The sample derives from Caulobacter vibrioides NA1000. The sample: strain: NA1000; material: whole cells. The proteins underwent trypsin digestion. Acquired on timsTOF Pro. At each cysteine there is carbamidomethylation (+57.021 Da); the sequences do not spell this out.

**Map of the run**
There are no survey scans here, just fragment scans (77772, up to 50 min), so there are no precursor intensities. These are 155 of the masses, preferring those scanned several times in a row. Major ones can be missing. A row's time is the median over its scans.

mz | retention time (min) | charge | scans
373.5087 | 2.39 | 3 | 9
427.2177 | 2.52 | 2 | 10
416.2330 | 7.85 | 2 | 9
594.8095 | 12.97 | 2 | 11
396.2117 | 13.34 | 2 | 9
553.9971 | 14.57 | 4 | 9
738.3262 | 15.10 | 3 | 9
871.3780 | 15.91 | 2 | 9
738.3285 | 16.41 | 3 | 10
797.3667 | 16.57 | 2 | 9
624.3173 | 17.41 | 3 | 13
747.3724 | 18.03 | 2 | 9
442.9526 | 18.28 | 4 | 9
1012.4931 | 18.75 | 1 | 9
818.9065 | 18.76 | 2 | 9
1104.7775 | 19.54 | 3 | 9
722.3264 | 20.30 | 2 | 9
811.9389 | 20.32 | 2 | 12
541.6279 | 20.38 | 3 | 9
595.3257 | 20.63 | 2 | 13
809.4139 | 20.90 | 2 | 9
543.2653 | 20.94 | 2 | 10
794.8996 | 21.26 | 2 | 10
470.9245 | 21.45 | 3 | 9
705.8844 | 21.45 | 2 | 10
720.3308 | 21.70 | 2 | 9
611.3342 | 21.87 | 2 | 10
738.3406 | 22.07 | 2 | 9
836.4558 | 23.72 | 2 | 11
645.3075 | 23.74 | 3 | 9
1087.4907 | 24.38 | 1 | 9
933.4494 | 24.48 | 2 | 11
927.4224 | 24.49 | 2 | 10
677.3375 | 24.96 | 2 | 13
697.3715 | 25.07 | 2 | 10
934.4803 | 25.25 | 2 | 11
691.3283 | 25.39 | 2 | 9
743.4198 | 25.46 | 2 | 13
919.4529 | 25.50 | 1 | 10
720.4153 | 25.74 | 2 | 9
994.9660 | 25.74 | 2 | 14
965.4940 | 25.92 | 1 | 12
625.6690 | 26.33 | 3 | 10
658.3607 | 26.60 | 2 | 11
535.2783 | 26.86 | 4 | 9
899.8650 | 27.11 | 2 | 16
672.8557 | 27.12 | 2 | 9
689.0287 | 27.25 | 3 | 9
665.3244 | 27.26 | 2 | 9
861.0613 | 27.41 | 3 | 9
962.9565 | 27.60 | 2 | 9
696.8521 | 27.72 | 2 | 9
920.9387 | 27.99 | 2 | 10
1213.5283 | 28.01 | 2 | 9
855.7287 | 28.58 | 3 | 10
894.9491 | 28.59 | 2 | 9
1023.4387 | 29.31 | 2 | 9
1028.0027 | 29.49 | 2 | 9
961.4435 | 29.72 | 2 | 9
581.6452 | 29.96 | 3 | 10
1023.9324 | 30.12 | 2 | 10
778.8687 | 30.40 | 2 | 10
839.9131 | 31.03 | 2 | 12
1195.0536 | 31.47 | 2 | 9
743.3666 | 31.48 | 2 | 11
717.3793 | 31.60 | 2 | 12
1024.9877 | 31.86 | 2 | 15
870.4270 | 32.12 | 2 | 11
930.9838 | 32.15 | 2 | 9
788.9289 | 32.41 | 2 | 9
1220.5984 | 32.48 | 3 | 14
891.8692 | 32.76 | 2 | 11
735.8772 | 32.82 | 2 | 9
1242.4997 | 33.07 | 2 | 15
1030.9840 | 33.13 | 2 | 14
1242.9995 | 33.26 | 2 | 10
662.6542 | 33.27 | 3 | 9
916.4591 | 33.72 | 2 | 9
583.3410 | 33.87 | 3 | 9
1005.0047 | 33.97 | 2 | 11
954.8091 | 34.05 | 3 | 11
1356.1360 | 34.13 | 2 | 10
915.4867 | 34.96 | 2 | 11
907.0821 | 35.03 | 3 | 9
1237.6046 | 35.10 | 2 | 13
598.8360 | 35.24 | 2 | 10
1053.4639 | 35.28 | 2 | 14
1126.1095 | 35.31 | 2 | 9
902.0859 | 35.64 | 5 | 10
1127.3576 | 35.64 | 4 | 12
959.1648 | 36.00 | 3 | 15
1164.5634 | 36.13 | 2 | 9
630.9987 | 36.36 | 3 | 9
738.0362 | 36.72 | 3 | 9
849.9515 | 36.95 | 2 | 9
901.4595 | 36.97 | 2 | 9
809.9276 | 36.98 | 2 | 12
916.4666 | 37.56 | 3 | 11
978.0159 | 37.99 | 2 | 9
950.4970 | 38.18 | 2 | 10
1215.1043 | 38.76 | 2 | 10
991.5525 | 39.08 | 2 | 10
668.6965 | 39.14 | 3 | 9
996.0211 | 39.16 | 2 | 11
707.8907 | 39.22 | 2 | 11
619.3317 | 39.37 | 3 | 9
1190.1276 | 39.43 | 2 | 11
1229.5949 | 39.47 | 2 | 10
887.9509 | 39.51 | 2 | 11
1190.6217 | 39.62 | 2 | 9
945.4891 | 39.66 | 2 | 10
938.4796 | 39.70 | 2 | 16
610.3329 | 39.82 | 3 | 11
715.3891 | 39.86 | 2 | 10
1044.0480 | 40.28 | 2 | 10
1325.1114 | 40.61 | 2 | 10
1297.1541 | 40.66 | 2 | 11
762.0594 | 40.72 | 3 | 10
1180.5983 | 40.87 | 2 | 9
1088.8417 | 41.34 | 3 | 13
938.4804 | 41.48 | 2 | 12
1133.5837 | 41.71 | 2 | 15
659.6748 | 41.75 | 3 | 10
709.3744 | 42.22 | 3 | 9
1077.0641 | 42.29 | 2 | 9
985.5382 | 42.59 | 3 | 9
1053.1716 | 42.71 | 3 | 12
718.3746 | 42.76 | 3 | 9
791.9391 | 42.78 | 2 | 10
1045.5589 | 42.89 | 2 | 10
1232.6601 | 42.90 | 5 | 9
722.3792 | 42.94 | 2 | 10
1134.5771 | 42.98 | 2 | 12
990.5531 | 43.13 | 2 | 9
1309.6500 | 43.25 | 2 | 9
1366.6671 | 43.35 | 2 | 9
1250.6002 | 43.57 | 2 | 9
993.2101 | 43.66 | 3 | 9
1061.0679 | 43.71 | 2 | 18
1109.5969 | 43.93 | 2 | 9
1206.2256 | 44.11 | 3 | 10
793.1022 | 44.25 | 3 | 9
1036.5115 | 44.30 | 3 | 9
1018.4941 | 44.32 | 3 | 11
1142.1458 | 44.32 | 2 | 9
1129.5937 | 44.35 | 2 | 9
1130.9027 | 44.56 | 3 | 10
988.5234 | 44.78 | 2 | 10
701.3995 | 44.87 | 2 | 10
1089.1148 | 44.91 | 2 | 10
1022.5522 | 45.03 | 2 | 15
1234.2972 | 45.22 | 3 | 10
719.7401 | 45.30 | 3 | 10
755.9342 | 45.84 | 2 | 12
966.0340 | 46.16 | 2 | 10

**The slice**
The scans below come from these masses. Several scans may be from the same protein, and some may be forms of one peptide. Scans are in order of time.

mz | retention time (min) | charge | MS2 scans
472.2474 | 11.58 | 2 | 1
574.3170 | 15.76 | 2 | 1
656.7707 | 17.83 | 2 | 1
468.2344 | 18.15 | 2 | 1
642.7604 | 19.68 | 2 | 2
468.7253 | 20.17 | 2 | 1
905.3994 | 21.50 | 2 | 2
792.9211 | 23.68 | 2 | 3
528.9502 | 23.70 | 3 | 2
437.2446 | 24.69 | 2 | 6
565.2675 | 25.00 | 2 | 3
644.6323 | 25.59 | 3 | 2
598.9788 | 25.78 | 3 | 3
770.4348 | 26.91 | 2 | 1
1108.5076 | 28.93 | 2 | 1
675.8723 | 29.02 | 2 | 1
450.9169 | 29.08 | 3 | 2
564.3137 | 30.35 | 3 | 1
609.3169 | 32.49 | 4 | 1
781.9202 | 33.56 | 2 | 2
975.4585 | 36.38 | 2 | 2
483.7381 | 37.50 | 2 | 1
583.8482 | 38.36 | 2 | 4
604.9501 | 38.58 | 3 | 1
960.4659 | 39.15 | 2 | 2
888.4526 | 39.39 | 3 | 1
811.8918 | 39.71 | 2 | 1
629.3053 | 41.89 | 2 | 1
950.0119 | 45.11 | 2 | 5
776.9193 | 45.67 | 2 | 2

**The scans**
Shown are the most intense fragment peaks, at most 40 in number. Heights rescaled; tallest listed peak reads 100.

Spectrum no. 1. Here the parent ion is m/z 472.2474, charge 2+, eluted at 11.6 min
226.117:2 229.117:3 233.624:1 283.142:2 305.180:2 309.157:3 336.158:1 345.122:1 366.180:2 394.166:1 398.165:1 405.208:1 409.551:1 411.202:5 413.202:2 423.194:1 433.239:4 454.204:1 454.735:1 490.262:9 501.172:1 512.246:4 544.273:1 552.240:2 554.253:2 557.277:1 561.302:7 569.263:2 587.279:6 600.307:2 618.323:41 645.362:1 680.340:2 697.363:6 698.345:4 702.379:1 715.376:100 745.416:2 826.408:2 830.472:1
Best match: VEPGAGQTGK (firm, 99%)
Source protein: YceI-family periplasmic protein (CCNA_03503, A0A0H3CBR8)
Ions assigned: internal PGA = 226.117, b2 = 229.117, internal PGAG = 283.142, y3 = 305.180, internal PGAGQ = 411.202, y4 = 433.239, y5 = 490.262, internal PGAGQT = 512.246, y6-NH3 = 544.273, y6 = 561.302, y7-H2O = 600.307, y7 = 618.323, y8-H2O = 697.363, y8-NH3 = 698.345, y8 = 715.376, y9-H2O = 826.408

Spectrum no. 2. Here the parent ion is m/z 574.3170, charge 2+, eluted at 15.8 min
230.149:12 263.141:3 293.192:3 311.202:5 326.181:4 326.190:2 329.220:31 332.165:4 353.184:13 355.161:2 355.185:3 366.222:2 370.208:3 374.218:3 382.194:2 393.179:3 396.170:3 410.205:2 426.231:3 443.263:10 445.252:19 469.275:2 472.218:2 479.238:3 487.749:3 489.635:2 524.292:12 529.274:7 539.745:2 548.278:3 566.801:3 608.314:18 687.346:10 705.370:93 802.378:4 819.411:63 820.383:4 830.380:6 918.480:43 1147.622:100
Best match: TKVNPYAAGAR (firm, 99%)
Source protein: Zinc-finger protein (CCNA_03512, A0A0H3CDH3)
Ions assigned: b2 = 230.149, b3-H2O = 311.202, b3 = 329.220, y7^2+ = 353.184, y4 = 374.218, y8^2+ = 410.205, b4-NH3 = 426.231, b4 = 443.263, y5 = 445.252, y6 = 608.314, y7 = 705.370, y8-NH3 = 802.378, y8 = 819.411, y9 = 918.480, precursor = 1147.622

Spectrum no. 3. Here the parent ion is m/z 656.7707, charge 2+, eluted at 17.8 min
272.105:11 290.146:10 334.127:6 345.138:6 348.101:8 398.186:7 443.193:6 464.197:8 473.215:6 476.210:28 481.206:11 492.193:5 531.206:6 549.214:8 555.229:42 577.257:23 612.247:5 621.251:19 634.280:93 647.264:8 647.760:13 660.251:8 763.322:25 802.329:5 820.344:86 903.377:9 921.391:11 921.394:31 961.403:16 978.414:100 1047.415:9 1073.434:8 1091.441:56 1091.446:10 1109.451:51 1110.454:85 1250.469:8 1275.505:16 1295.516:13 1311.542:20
Best match: AMMGTGEGTGEDR with an M+1 precursor (good, 90%)
Source protein: Cell division protein FtsZ (ftsZ, B8H080)
Ions assigned: y2 = 290.146, b3 = 334.127, internal GTGE = 345.138, a5 = 464.197, y4 = 476.210, b5 = 492.193, b6-H2O = 531.206, b6 = 549.214, y11^2+ = 555.229, y5 = 577.257, y6 = 634.280, precursor-H2O^2+ = 647.264, precursor-NH3^2+ = 647.760, b7-H2O = 660.251, y7 = 763.322, y8-H2O = 802.329, y8 = 820.344, y9-H2O = 903.377, y9 = 921.391, y10 = 978.414, y11-H2O = 1091.441, y11 = 1109.451, y11 iso1 = 1110.454

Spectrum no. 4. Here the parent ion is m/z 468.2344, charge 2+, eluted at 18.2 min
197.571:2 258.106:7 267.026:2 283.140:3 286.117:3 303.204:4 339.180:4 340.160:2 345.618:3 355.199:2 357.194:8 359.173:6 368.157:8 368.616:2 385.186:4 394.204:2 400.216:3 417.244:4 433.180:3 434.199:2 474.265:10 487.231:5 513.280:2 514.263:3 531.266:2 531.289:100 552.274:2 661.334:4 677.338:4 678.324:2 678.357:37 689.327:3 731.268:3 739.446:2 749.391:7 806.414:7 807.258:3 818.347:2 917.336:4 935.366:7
Best match: EGAFGGNGVK (firm, 99%)
Source protein: 3-hydroxybutyryl-CoA dehydratase (CCNA_02658, A0A0H3CCN9)
Ions assigned: b3 = 258.106, y3 = 303.204, y4-NH3 = 400.216, y4 = 417.244, y5 = 474.265, y6-NH3 = 514.263, y6 = 531.289, y7-NH3 = 661.334, y7 = 678.357, y8 = 749.391, y9 = 806.414

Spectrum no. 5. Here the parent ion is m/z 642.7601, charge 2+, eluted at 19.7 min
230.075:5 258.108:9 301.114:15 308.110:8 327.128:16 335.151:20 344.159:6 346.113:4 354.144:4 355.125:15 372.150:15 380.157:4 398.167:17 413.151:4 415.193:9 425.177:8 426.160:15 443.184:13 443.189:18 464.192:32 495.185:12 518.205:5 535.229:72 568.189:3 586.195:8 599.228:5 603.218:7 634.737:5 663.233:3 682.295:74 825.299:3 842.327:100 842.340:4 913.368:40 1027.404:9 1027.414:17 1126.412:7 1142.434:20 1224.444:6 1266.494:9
Best match: AADNACFAECR (firm, 99%)
Source protein: Glycosyltransferase (CCNA_01066, A0A0H3C6E6)
Ions assigned: internal DN = 230.075, b3 = 258.108, internal ADN = 301.114, y2 = 335.151, a4 = 344.159, b4-H2O = 354.144, b4-NH3 = 355.125, b4 = 372.150, y6-NH3^2+ = 413.151, a5 = 415.193, b5-H2O = 425.177, b5-NH3 = 426.160, b5 = 443.189, y3 = 464.192, y4-NH3 = 518.205, y4 = 535.229, b6-NH3 = 586.195, b6 = 603.218, y5 = 682.295, y6-NH3 = 825.299, y6 = 842.327, y7 = 913.368, y8 = 1027.404, y9 = 1142.434

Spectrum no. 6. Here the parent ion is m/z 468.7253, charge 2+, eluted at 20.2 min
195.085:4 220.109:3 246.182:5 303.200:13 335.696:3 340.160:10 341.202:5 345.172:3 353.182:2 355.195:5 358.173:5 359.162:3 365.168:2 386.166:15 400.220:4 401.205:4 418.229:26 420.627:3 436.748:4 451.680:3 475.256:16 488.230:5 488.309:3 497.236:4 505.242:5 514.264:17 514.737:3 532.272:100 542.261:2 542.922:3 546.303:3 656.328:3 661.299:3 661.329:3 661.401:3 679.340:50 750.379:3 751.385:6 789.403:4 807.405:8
Against scan 4, the neutral mass is about 0.98 Da heavier. The peaks in common include that scan's y3. Shifted by that mass: scan 4's y4 to 418.229, y5 to 475.256, y6 to 532.272, y7 to 679.340, y8 to 750.379.
Best match: EGAFGGN[Deamidated]GVK (firm, 98%)
Source protein: 3-hydroxybutyryl-CoA dehydratase (CCNA_02658, A0A0H3CCN9)
Ions assigned: y2 = 246.182, y3 = 303.200, y4-H2O = 400.220, y4-NH3 = 401.205, y4 = 418.229, y5 = 475.256, y6 = 532.272, y7 = 679.340, y8 = 750.379, y9 = 807.405

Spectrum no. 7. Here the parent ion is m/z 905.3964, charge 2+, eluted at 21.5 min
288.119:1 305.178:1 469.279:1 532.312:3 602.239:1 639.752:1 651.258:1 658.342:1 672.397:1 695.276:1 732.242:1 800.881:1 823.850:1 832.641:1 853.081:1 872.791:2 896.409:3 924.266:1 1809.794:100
Best match: SYYEGRDEYDQVSAK (tentative, 60%)
Source protein: Methyl-accepting chemotaxis protein (CCNA_03247, A0A0H3CEE6), if the peptide is right
Ions assigned: y3 = 305.178, y5 = 532.312, b10^2+ = 639.752, b11-NH3^2+ = 695.276, b14-NH3^2+ = 823.850, precursor-H2O^2+ = 896.409, precursor = 1809.794

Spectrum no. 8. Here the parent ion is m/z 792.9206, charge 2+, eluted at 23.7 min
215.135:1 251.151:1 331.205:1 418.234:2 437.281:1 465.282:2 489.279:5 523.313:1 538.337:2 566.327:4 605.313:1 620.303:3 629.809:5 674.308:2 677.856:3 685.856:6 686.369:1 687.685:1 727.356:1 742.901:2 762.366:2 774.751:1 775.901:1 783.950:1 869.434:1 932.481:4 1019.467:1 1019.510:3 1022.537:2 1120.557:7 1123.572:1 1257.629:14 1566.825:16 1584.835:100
Best match: TLIHTSSEQVASGVR (firm, 99%)
Source protein: Methyl-accepting chemotaxis protein (CCNA_03247, A0A0H3CEE6)
Ions assigned: b2 = 215.135, y3 = 331.205, y4 = 418.234, b4 = 465.282, y5 = 489.279, a5 = 538.337, b5 = 566.327, y12-H2O^2+ = 620.303, y13^2+ = 685.856, b8 = 869.434, y9 = 932.481, y10 = 1019.510, y11 = 1120.557, y12 = 1257.629, precursor = 1584.835

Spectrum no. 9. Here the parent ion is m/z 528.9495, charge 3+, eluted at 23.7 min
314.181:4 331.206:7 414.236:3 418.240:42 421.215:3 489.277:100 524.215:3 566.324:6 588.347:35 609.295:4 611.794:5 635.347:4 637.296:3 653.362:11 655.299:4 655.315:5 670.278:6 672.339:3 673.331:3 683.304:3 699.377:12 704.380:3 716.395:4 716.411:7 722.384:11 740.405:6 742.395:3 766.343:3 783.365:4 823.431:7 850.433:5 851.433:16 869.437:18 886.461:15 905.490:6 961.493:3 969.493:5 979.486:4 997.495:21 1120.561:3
The same neutral mass as scan 8, in a different charge state and at about the same time. Recurring here: that scan's b5, b8, y3, y4, y5 and y11.
Best match: TLIHTSSEQVASGVR (firm, 99%)
Source protein: Methyl-accepting chemotaxis protein (CCNA_03247, A0A0H3CEE6)
Ions assigned: y3-NH3 = 314.181, y3 = 331.206, y4 = 418.240, y5 = 489.277, b5 = 566.324, y6 = 588.347, b6-H2O = 635.347, b6 = 653.362, y7-NH3 = 699.377, y7 = 716.411, b7-H2O = 722.384, b7 = 740.405, y14^2+ = 742.395, b8-H2O = 851.433, b8 = 869.437, b9-H2O = 979.486, b9 = 997.495, y11 = 1120.561

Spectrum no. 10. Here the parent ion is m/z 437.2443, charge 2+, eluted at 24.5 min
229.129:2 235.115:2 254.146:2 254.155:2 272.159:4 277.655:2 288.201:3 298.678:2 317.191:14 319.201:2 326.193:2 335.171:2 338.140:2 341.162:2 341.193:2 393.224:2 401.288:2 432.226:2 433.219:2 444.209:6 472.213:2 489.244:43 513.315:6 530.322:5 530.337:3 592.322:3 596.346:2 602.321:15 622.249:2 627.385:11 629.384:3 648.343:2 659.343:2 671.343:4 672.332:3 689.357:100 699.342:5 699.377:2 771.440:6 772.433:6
Best match: AISLGDAAR (firm, 99%)
Source protein: Glycosyltransferase (CCNA_01066, A0A0H3C6E6)
Ions assigned: y2-NH3 = 229.129, b3-H2O = 254.146, b3 = 272.159, y3 = 317.191, y4 = 432.226, y5-NH3 = 472.213, y5 = 489.244, y6 = 602.321, y7-H2O = 671.343, y7-NH3 = 672.332, y7 = 689.357, b8 = 699.377

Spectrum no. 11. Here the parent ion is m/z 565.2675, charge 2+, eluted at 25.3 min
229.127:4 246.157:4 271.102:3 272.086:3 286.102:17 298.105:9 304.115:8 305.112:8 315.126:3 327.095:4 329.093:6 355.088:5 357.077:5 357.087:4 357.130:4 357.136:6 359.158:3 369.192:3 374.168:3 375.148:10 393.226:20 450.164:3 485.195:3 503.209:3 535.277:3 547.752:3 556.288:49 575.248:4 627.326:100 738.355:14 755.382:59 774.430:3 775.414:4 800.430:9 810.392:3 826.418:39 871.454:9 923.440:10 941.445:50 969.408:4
Best match: STDAQAYFAR (firm, 99%)
Source protein: ArsR family/SAM-dependent transcriptional regulator (CCNA_02225, A0A0H3C9V6)
Ions assigned: y2-NH3 = 229.127, y2 = 246.157, b3-H2O = 286.102, b3 = 304.115, b4-H2O = 357.136, b4 = 375.148, y3 = 393.226, b5-H2O = 485.195, b5 = 503.209, y4 = 556.288, y5 = 627.326, y6-NH3 = 738.355, y6 = 755.382, y7 = 826.418, y8-H2O = 923.440, y8 = 941.445

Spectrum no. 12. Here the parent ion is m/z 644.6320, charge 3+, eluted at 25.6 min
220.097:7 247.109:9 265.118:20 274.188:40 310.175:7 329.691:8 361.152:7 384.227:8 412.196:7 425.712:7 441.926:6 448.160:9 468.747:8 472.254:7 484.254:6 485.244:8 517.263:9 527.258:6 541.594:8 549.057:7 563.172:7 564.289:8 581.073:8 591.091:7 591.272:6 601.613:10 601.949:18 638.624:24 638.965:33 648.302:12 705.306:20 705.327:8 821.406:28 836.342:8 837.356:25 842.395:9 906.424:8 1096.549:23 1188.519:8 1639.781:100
Best match: EYPNKLDHVMGGSDDVR (good, 90%)
Source protein: DUF2891 domain-containing protein (CCNA_01256, A0A0H3C6W9)
Ions assigned: a2 = 265.118, y2 = 274.188, y5 = 591.272, precursor-H2O^3+ = 638.624, precursor-NH3^3+ = 638.965, y6 = 648.302, y7 = 705.306, y8 = 836.342, b7-H2O = 842.395, b9 = 1096.549, y15 = 1639.781

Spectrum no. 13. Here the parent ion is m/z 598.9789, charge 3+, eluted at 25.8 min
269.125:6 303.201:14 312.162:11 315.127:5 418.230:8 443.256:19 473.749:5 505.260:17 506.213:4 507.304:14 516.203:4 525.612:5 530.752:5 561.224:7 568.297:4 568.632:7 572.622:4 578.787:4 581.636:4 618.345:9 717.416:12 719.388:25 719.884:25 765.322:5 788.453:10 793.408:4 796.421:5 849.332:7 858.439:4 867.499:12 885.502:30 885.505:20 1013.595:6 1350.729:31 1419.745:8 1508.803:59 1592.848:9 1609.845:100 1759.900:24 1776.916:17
Best match: [Acetyl]-MASLSNLDRFKSDLR (tentative, 60%)
Source protein: DUF4145 domain-containing protein (CA606_14100, A0A290N1F3), if the peptide is right
Ions assigned: y5 = 618.345, y11 = 1350.729

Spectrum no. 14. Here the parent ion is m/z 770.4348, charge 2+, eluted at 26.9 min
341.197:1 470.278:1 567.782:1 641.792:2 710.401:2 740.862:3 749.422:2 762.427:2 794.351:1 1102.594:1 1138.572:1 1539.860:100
Best match: RLNATPGVQSELVR (tentative, 60%)
Source protein: Glycosyltransferase (CCNA_01066, A0A0H3C6E6), if the peptide is right
Ions assigned: b7 = 710.401, precursor = 1539.860

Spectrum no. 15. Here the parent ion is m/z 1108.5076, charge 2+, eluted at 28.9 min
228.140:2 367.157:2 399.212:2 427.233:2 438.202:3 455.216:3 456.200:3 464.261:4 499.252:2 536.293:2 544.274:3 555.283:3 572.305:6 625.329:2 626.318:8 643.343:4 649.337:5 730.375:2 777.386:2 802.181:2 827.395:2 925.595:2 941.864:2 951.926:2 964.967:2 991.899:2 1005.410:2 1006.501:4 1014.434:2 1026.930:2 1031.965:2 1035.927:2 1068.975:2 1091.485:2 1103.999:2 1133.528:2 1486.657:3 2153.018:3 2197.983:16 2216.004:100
Best match: QVSSAVASMDSM[Oxidation]TQQNASMVK (tentative, 45%); QVSSAVASM[Oxidation]DSMTQQNASMVK (tentative, 40%)
Same sequence; the site is what is uncertain.
Source protein: Methyl-accepting chemotaxis protein (CCNA_03247, A0A0H3CEE6)
Ions assigned (best match): b6-NH3 = 555.283, b6 = 572.305, b7-H2O = 625.329, b7-NH3 = 626.318, b7 = 643.343, y6 = 649.337, b8 = 730.375, y9 = 1006.501, precursor = 2216.004

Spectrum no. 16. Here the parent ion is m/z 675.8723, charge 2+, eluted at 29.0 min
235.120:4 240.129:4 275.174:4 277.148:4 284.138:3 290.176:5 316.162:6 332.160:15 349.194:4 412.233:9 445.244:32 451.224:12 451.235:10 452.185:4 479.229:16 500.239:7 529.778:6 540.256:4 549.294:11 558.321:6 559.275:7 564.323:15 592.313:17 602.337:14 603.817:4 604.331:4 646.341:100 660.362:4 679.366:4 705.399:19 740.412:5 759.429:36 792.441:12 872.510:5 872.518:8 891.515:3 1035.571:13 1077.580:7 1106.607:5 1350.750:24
Best match: FPAYLIPHHQK (firm, 99%)
Source protein: Glycosyltransferase (CCNA_01066, A0A0H3C6E6)
Ions assigned: internal PH = 235.120, y2 = 275.174, b3 = 316.162, internal PAY = 332.160, y3 = 412.233, internal PAYL = 445.244, a4 = 451.235, b4 = 479.229, internal PHHQ = 500.239, b9-H2O^2+ = 529.778, y4 = 549.294, a5 = 564.323, b5 = 592.313, y10^2+ = 602.337, y5 = 646.341, b6 = 705.399, y6 = 759.429, y7 = 872.510, y8 = 1035.571, y9 = 1106.607

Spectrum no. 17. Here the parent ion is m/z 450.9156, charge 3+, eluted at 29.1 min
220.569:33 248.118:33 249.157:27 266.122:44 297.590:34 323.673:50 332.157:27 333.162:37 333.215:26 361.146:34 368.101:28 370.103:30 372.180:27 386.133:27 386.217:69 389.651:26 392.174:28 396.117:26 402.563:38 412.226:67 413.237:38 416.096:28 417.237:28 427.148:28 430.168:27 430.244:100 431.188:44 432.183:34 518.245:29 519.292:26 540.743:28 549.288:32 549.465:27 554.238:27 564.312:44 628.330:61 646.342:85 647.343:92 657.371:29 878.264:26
The same neutral mass as scan 16, at another charge and at about the same time. Recurring here: that scan's y3, y4 and y5.
Best match: FPAYLIPHHQK (good, 90%)
Source protein: Glycosyltransferase (CCNA_01066, A0A0H3C6E6)
Ions assigned: y5^2+ = 323.673, y3 = 412.226, y4 = 549.288, y5 = 646.342

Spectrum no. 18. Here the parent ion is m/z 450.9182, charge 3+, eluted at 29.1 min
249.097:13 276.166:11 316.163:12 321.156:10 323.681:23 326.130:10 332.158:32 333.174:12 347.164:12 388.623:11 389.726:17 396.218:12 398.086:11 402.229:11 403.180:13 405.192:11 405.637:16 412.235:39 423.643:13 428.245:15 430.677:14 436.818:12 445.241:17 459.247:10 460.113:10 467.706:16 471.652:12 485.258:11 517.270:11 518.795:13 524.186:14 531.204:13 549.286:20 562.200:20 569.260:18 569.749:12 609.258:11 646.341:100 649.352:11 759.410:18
The same neutral mass as scan 16, in a different charge state and at about the same time. The peaks in common include that scan's b3, y3, y4 and y5.
Best match: FPAYLIPHHQK (good, 90%)
Source protein: Glycosyltransferase (CCNA_01066, A0A0H3C6E6)
Ions assigned: b3 = 316.163, y5^2+ = 323.681, internal PAY = 332.158, y3 = 412.235, y7-NH3^2+ = 428.245, precursor-NH3^3+ = 445.241, internal IPHH = 485.258, y4 = 549.286, y5 = 646.341

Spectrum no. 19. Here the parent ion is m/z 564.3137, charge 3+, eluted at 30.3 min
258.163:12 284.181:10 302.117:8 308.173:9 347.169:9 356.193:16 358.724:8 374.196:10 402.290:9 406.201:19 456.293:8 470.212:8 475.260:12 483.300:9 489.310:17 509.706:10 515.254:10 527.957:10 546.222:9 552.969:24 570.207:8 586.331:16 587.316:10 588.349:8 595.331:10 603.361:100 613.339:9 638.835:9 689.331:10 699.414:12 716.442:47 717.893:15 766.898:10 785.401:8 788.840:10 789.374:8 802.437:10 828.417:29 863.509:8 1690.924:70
Best match: KQNLQDTFLNSVRK (good, 90%)
Source protein: RNA-binding protein Hfq (hfq, B8GW92)
Ions assigned: internal QNL = 356.193, y6^2+ = 358.724, y3 = 402.290, b7-NH3^2+ = 406.201, y4 = 489.310, y5-NH3 = 586.331, b5-NH3 = 595.331, y5 = 603.361, y6-NH3 = 699.414, y6 = 716.442, y12^2+ = 717.893, b7 = 828.417, y7 = 863.509, precursor = 1690.924

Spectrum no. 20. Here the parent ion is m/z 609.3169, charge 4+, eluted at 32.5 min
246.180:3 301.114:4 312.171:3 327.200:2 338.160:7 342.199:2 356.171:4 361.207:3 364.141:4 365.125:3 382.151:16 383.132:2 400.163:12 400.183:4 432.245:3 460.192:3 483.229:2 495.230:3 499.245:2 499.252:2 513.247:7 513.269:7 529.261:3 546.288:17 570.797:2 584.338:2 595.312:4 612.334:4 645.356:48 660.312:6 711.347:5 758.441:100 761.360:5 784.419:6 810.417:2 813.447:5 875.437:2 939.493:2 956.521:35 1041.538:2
Best match: unidentified

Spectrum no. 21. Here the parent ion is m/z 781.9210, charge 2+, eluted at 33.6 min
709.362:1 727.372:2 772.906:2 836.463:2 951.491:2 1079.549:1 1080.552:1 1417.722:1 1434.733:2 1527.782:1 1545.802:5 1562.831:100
Best match: KQNLQDTFLNSVR (good, 90%)
Source protein: RNA-binding protein Hfq (hfq, B8GW92)
Ions assigned: b6-H2O = 709.362, b6 = 727.372, precursor-H2O^2+ = 772.906, y7 = 836.463, y8 = 951.491, y9 = 1079.549, y9 iso1 = 1080.552, y12 = 1434.733, precursor = 1562.831

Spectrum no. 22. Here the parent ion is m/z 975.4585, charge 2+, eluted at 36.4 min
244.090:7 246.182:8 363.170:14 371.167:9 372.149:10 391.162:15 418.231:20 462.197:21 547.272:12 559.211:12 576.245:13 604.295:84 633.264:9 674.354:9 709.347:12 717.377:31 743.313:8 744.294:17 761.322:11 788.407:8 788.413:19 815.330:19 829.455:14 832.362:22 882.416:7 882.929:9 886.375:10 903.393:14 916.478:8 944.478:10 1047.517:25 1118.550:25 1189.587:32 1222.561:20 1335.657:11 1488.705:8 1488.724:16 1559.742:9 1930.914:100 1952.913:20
Best match: DAGFANGQAAMQAIGEGDVK (firm, 99%)
Source protein: Glucokinase (CCNA_02549, A0A0H3CAT2)
Ions assigned: b3 = 244.090, y2 = 246.182, internal ANGQ = 371.167, b4 = 391.162, y4 = 418.231, b5 = 462.197, y5 = 547.272, b6-NH3 = 559.211, b6 = 576.245, y6 = 604.295, b7 = 633.264, y7 = 717.377, b8-H2O = 743.313, b8-NH3 = 744.294, b8 = 761.322, y8 = 788.413, b9-NH3 = 815.330, b9 = 832.362, y18^2+ = 882.416, b10-NH3 = 886.375, b10 = 903.393, y9 = 916.478, y10 = 1047.517, y11 = 1118.550, y12 = 1189.587, y15 = 1488.705, y16 = 1559.742
Likely also present: QQDQLIDYDGVAEVAQR/2 at m/z 974.48, with b3 = 372.149, y8 = 829.455, y9 = 944.478, y11 = 1222.561, y12 = 1335.657

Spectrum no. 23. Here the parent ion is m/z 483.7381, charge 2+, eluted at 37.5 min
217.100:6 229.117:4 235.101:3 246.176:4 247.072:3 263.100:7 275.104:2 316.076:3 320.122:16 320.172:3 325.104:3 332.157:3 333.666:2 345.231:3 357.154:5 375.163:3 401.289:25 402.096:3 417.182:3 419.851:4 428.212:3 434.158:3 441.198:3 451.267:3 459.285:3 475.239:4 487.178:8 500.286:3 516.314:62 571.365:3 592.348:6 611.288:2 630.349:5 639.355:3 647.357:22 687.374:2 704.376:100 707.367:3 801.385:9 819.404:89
Best match: FDGMDLIR (firm, 99%)
Source protein: Probable transaldolase (tal, B8H6D3)
Ions assigned: internal DL = 229.117, b2 = 263.100, b3 = 320.122, y3 = 401.289, internal GMDL = 417.182, y4 = 516.314, y5 = 647.357, y6 = 704.376, y7-H2O = 801.385, y7 = 819.404

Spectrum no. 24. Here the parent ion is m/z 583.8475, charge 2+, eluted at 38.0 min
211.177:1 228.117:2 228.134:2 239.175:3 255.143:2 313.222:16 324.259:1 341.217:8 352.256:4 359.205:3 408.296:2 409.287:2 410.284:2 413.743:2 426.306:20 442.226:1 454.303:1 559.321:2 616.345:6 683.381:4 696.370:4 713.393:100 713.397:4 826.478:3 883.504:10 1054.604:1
Best match: LGLGIPGSISPR (firm, 99%)
Source protein: Glucokinase (CCNA_02549, A0A0H3CAT2)
Ions assigned: internal GLG = 228.134, y2-NH3 = 255.143, a4 = 313.222, b4 = 341.217, y3 = 359.205, y8^2+ = 413.743, a5 = 426.306, b5 = 454.303, y5 = 559.321, y6 = 616.345, y7-NH3 = 696.370, y7 = 713.393, y8 = 826.478, y9 = 883.504

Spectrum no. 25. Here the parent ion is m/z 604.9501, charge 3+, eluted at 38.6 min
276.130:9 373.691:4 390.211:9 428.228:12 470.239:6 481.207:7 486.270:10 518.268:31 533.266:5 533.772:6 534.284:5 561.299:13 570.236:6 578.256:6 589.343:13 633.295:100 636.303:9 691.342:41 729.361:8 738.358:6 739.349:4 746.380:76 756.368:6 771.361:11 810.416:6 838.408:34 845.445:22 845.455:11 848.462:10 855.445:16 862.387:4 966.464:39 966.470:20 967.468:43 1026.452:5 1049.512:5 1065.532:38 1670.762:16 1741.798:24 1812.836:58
Best match: none found
Some peaks fit a peptide that may have been co-isolated: DLDHPIFQVIDQQSR/3 at m/z 604.31, with y3 = 390.211, b4 = 481.207, y4 = 518.268, b5 = 578.256, y5 = 633.295, b6 = 691.342, y6 = 746.380, b7 = 838.408, y7 = 845.445, b8 = 966.470, b9 = 1065.532

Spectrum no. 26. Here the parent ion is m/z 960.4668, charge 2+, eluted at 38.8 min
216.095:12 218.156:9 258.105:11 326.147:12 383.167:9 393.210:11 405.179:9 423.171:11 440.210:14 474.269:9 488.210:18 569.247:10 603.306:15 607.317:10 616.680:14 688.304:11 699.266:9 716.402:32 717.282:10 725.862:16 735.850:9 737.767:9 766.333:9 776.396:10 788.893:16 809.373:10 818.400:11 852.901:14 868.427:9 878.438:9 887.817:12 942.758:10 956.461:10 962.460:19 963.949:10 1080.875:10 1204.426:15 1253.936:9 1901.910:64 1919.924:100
Best match: ANTGQGGFDGLWLEQQAK (tentative, 60%)
Source protein: Esterase lipase Family protein (CCNA_00223, A0A0H3C5F0), if the peptide is right
Ions assigned: b4-H2O = 326.147, y4 = 474.269, y5 = 603.306, y6 = 716.402, y14^2+ = 788.893, precursor = 1919.924

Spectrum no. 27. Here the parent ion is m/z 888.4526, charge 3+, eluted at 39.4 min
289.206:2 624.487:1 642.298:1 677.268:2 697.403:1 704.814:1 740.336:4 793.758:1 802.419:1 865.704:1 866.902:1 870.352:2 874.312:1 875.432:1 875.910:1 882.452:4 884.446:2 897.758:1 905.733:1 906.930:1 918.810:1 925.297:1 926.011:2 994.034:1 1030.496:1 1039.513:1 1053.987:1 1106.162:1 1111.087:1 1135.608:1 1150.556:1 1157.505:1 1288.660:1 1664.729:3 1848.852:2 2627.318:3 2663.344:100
Best match: ASTESSNHSQQIHADALALETAILR (tentative, 60%)
Source protein: Methyl-accepting chemotaxis protein (CCNA_03247, A0A0H3CEE6), if the peptide is right
Ions assigned: b7 = 677.268, y13^2+ = 697.403, precursor-H2O^3+ = 882.452, y18^2+ = 994.034, b11 = 1157.505, b16 = 1664.729, b18 = 1848.852, precursor = 2663.344

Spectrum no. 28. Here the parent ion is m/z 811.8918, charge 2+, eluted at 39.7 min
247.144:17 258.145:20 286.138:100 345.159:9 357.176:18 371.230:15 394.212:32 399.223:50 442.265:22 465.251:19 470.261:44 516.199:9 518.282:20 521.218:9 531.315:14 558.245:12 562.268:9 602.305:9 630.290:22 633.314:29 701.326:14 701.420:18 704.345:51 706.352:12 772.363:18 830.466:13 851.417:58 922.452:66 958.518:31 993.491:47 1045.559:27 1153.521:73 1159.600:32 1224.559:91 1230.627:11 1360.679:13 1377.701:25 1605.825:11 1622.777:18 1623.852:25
Best match: DGLIACAAFADEEIK (firm, 99%)
Source protein: Probable transaldolase (tal, B8H6D3)
Ions assigned: a3 = 258.145, b3 = 286.138, internal IAC = 345.159, y3-H2O = 371.230, b4 = 399.223, a5 = 442.265, b5 = 470.261, y4 = 518.282, b6 = 630.290, y5 = 633.314, b7 = 701.326, y6 = 704.345, b8 = 772.363, y7 = 851.417, y8 = 922.452, y9 = 993.491, y10 = 1153.521, y11 = 1224.559, precursor = 1622.777
Likely also present: VFFANSGAEAVEAAIK/2 at m/z 812.42, with b2 = 247.144, b3 = 394.212, b4 = 465.251, y5 = 531.315, y7 = 701.420, y8 = 830.466, y10 = 958.518, y11 = 1045.559, y12 = 1159.600, y13 = 1230.627, y14 = 1377.701

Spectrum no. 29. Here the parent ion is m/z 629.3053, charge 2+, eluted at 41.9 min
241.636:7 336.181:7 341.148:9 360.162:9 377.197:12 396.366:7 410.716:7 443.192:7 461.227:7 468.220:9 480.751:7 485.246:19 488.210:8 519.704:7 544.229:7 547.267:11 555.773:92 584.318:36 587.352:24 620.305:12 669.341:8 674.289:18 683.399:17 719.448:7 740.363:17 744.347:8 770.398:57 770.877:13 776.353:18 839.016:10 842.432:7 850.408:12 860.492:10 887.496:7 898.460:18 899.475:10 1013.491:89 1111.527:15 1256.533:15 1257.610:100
Best match: FPDGAWVFYR (firm, 99%)
Source protein: ArsR family/SAM-dependent transcriptional regulator (CCNA_02225, A0A0H3C9V6)
Ions assigned: internal PDGA = 341.148, b3 = 360.162, y3-NH3 = 468.220, y3 = 485.246, b5 = 488.210, y9-NH3^2+ = 547.267, y9^2+ = 555.773, y4 = 584.318, precursor-H2O^2+ = 620.305, b6 = 674.289, y5 = 770.398, y7 = 898.460, y8 = 1013.491, precursor = 1257.610

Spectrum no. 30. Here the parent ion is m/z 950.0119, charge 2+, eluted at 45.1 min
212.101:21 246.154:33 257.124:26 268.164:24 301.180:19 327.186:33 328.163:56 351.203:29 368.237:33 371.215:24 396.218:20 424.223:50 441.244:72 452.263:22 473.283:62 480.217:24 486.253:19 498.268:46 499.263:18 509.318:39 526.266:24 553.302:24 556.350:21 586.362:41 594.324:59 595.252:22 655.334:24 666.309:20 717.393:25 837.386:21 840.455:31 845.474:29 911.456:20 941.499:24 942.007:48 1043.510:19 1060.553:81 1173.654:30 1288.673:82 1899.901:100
Best match: AANALGLDLSQQMLNIAR (firm, 99%)
Source protein: ArsR family/SAM-dependent transcriptional regulator (CCNA_02225, A0A0H3C9V6)
Ions assigned: y2 = 246.154, b3 = 257.124, b4 = 328.163, b5-NH3 = 424.223, b5 = 441.244, y4 = 473.283, b6 = 498.268, y5 = 586.362, b7-NH3 = 594.324, y7 = 845.474, precursor-NH3^2+ = 941.499, precursor-NH3^2+ iso1 = 942.007, y9-NH3 = 1043.510, y9 = 1060.553, y10 = 1173.654, y11 = 1288.673

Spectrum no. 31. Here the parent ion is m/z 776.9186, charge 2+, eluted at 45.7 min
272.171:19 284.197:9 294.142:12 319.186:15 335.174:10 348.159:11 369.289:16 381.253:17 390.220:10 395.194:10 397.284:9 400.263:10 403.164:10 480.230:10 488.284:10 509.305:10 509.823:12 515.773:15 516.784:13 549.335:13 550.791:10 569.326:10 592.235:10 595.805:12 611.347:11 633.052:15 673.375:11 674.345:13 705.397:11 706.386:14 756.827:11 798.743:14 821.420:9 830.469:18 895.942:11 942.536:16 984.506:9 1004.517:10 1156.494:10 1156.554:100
Best match: LGLIPGDGGAWLMPR (tentative, 60%)
Source protein: 3-hydroxybutyryl-CoA dehydratase (CCNA_02658, A0A0H3CCN9), if the peptide is right
Ions assigned: y2 = 272.171, b3 = 284.197, a4 = 369.289, b4 = 397.284, b8-H2O = 705.397, y11 = 1156.554

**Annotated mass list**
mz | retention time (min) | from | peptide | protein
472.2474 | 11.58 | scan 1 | VEPGAGQTGK | YceI-family periplasmic protein (A0A0H3CBR8)
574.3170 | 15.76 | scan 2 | TKVNPYAAGAR | Zinc-finger protein (A0A0H3CDH3)
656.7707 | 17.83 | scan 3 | AMMGTGEGTGEDR with an M+1 precursor | ftsZ
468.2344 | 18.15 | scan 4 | EGAFGGNGVK | 3-hydroxybutyryl-CoA dehydratase (A0A0H3CCN9)
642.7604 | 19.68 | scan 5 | AADNACFAECR | Glycosyltransferase (A0A0H3C6E6)
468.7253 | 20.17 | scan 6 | EGAFGGN[Deamidated]GVK | 3-hydroxybutyryl-CoA dehydratase (A0A0H3CCN9)
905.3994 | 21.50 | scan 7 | SYYEGRDEYDQVSAK (uncertain) | Methyl-accepting chemotaxis protein (A0A0H3CEE6), if the peptide is right
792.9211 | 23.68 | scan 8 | TLIHTSSEQVASGVR | Methyl-accepting chemotaxis protein (A0A0H3CEE6)
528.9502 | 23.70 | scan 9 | TLIHTSSEQVASGVR | Methyl-accepting chemotaxis protein (A0A0H3CEE6)
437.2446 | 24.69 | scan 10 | AISLGDAAR | Glycosyltransferase (A0A0H3C6E6)
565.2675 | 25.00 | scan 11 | STDAQAYFAR | ArsR family/SAM-dependent transcriptional regulator (A0A0H3C9V6)
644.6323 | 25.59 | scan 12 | EYPNKLDHVMGGSDDVR | DUF2891 domain-containing protein (A0A0H3C6W9)
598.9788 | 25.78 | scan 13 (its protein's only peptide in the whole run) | [Acetyl]-MASLSNLDRFKSDLR (uncertain) | DUF4145 domain-containing protein (A0A290N1F3), if the peptide is right (rests on one peptide)
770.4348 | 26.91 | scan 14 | RLNATPGVQSELVR (uncertain) | Glycosyltransferase (A0A0H3C6E6), if the peptide is right
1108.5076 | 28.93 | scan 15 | QVSSAVASMDSM[Oxidation]TQQNASMVK (site uncertain) | Methyl-accepting chemotaxis protein (A0A0H3CEE6)
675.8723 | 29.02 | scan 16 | FPAYLIPHHQK | Glycosyltransferase (A0A0H3C6E6)
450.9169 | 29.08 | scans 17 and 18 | FPAYLIPHHQK | Glycosyltransferase (A0A0H3C6E6)
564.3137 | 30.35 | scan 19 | KQNLQDTFLNSVRK | hfq
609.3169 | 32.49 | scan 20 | unknown | -
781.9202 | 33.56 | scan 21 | KQNLQDTFLNSVR | hfq
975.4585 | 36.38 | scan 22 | DAGFANGQAAMQAIGEGDVK | Glucokinase (A0A0H3CAT2)
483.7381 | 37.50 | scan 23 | FDGMDLIR | tal
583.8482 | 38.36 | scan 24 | LGLGIPGSISPR | Glucokinase (A0A0H3CAT2)
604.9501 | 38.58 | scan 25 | unknown | -
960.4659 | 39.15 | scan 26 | ANTGQGGFDGLWLEQQAK (uncertain) | Esterase lipase Family protein (A0A0H3C5F0), if the peptide is right
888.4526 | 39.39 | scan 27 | ASTESSNHSQQIHADALALETAILR (uncertain) | Methyl-accepting chemotaxis protein (A0A0H3CEE6), if the peptide is right
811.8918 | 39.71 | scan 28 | DGLIACAAFADEEIK | tal
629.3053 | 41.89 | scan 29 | FPDGAWVFYR | ArsR family/SAM-dependent transcriptional regulator (A0A0H3C9V6)
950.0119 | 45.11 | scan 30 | AANALGLDLSQQMLNIAR | ArsR family/SAM-dependent transcriptional regulator (A0A0H3C9V6)
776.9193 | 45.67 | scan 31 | LGLIPGDGGAWLMPR (uncertain) | 3-hydroxybutyryl-CoA dehydratase (A0A0H3CCN9), if the peptide is right

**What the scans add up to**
- Scans 5, 10, 16, 17 and 18: 3 peptides of Glycosyltransferase (CCNA_01066, A0A0H3C6E6). These scans cover residues 74-84, 121-131 and 318-326 of its 345 residues. Scan 14 may belong here too.
- Scans 8, 9 and 15: 2 peptides of Methyl-accepting chemotaxis protein (CCNA_03247, A0A0H3CEE6). These scans cover residues 492-506 and 545-565 of its 613 residues. Scans 7 and 27 may belong here too.
- Scans 11, 29 and 30: 3 peptides of ArsR family/SAM-dependent transcriptional regulator (CCNA_02225, A0A0H3C9V6). These scans cover residues 64-73, 113-122 and 174-191 of its 325 residues.
- Scans 19 and 21: 2 peptides of RNA-binding protein Hfq (hfq, B8GW92). These scans cover residues 6-19 of its 82 residues.
- Scans 22 and 24: 2 peptides of Glucokinase (CCNA_02549, A0A0H3CAT2). These scans cover residues 61-72 and 194-213 of its 296 residues.
- Scans 23 and 28: 2 peptides of Probable transaldolase (tal, B8H6D3). These scans cover residues 89-103 and 138-145 of its 217 residues.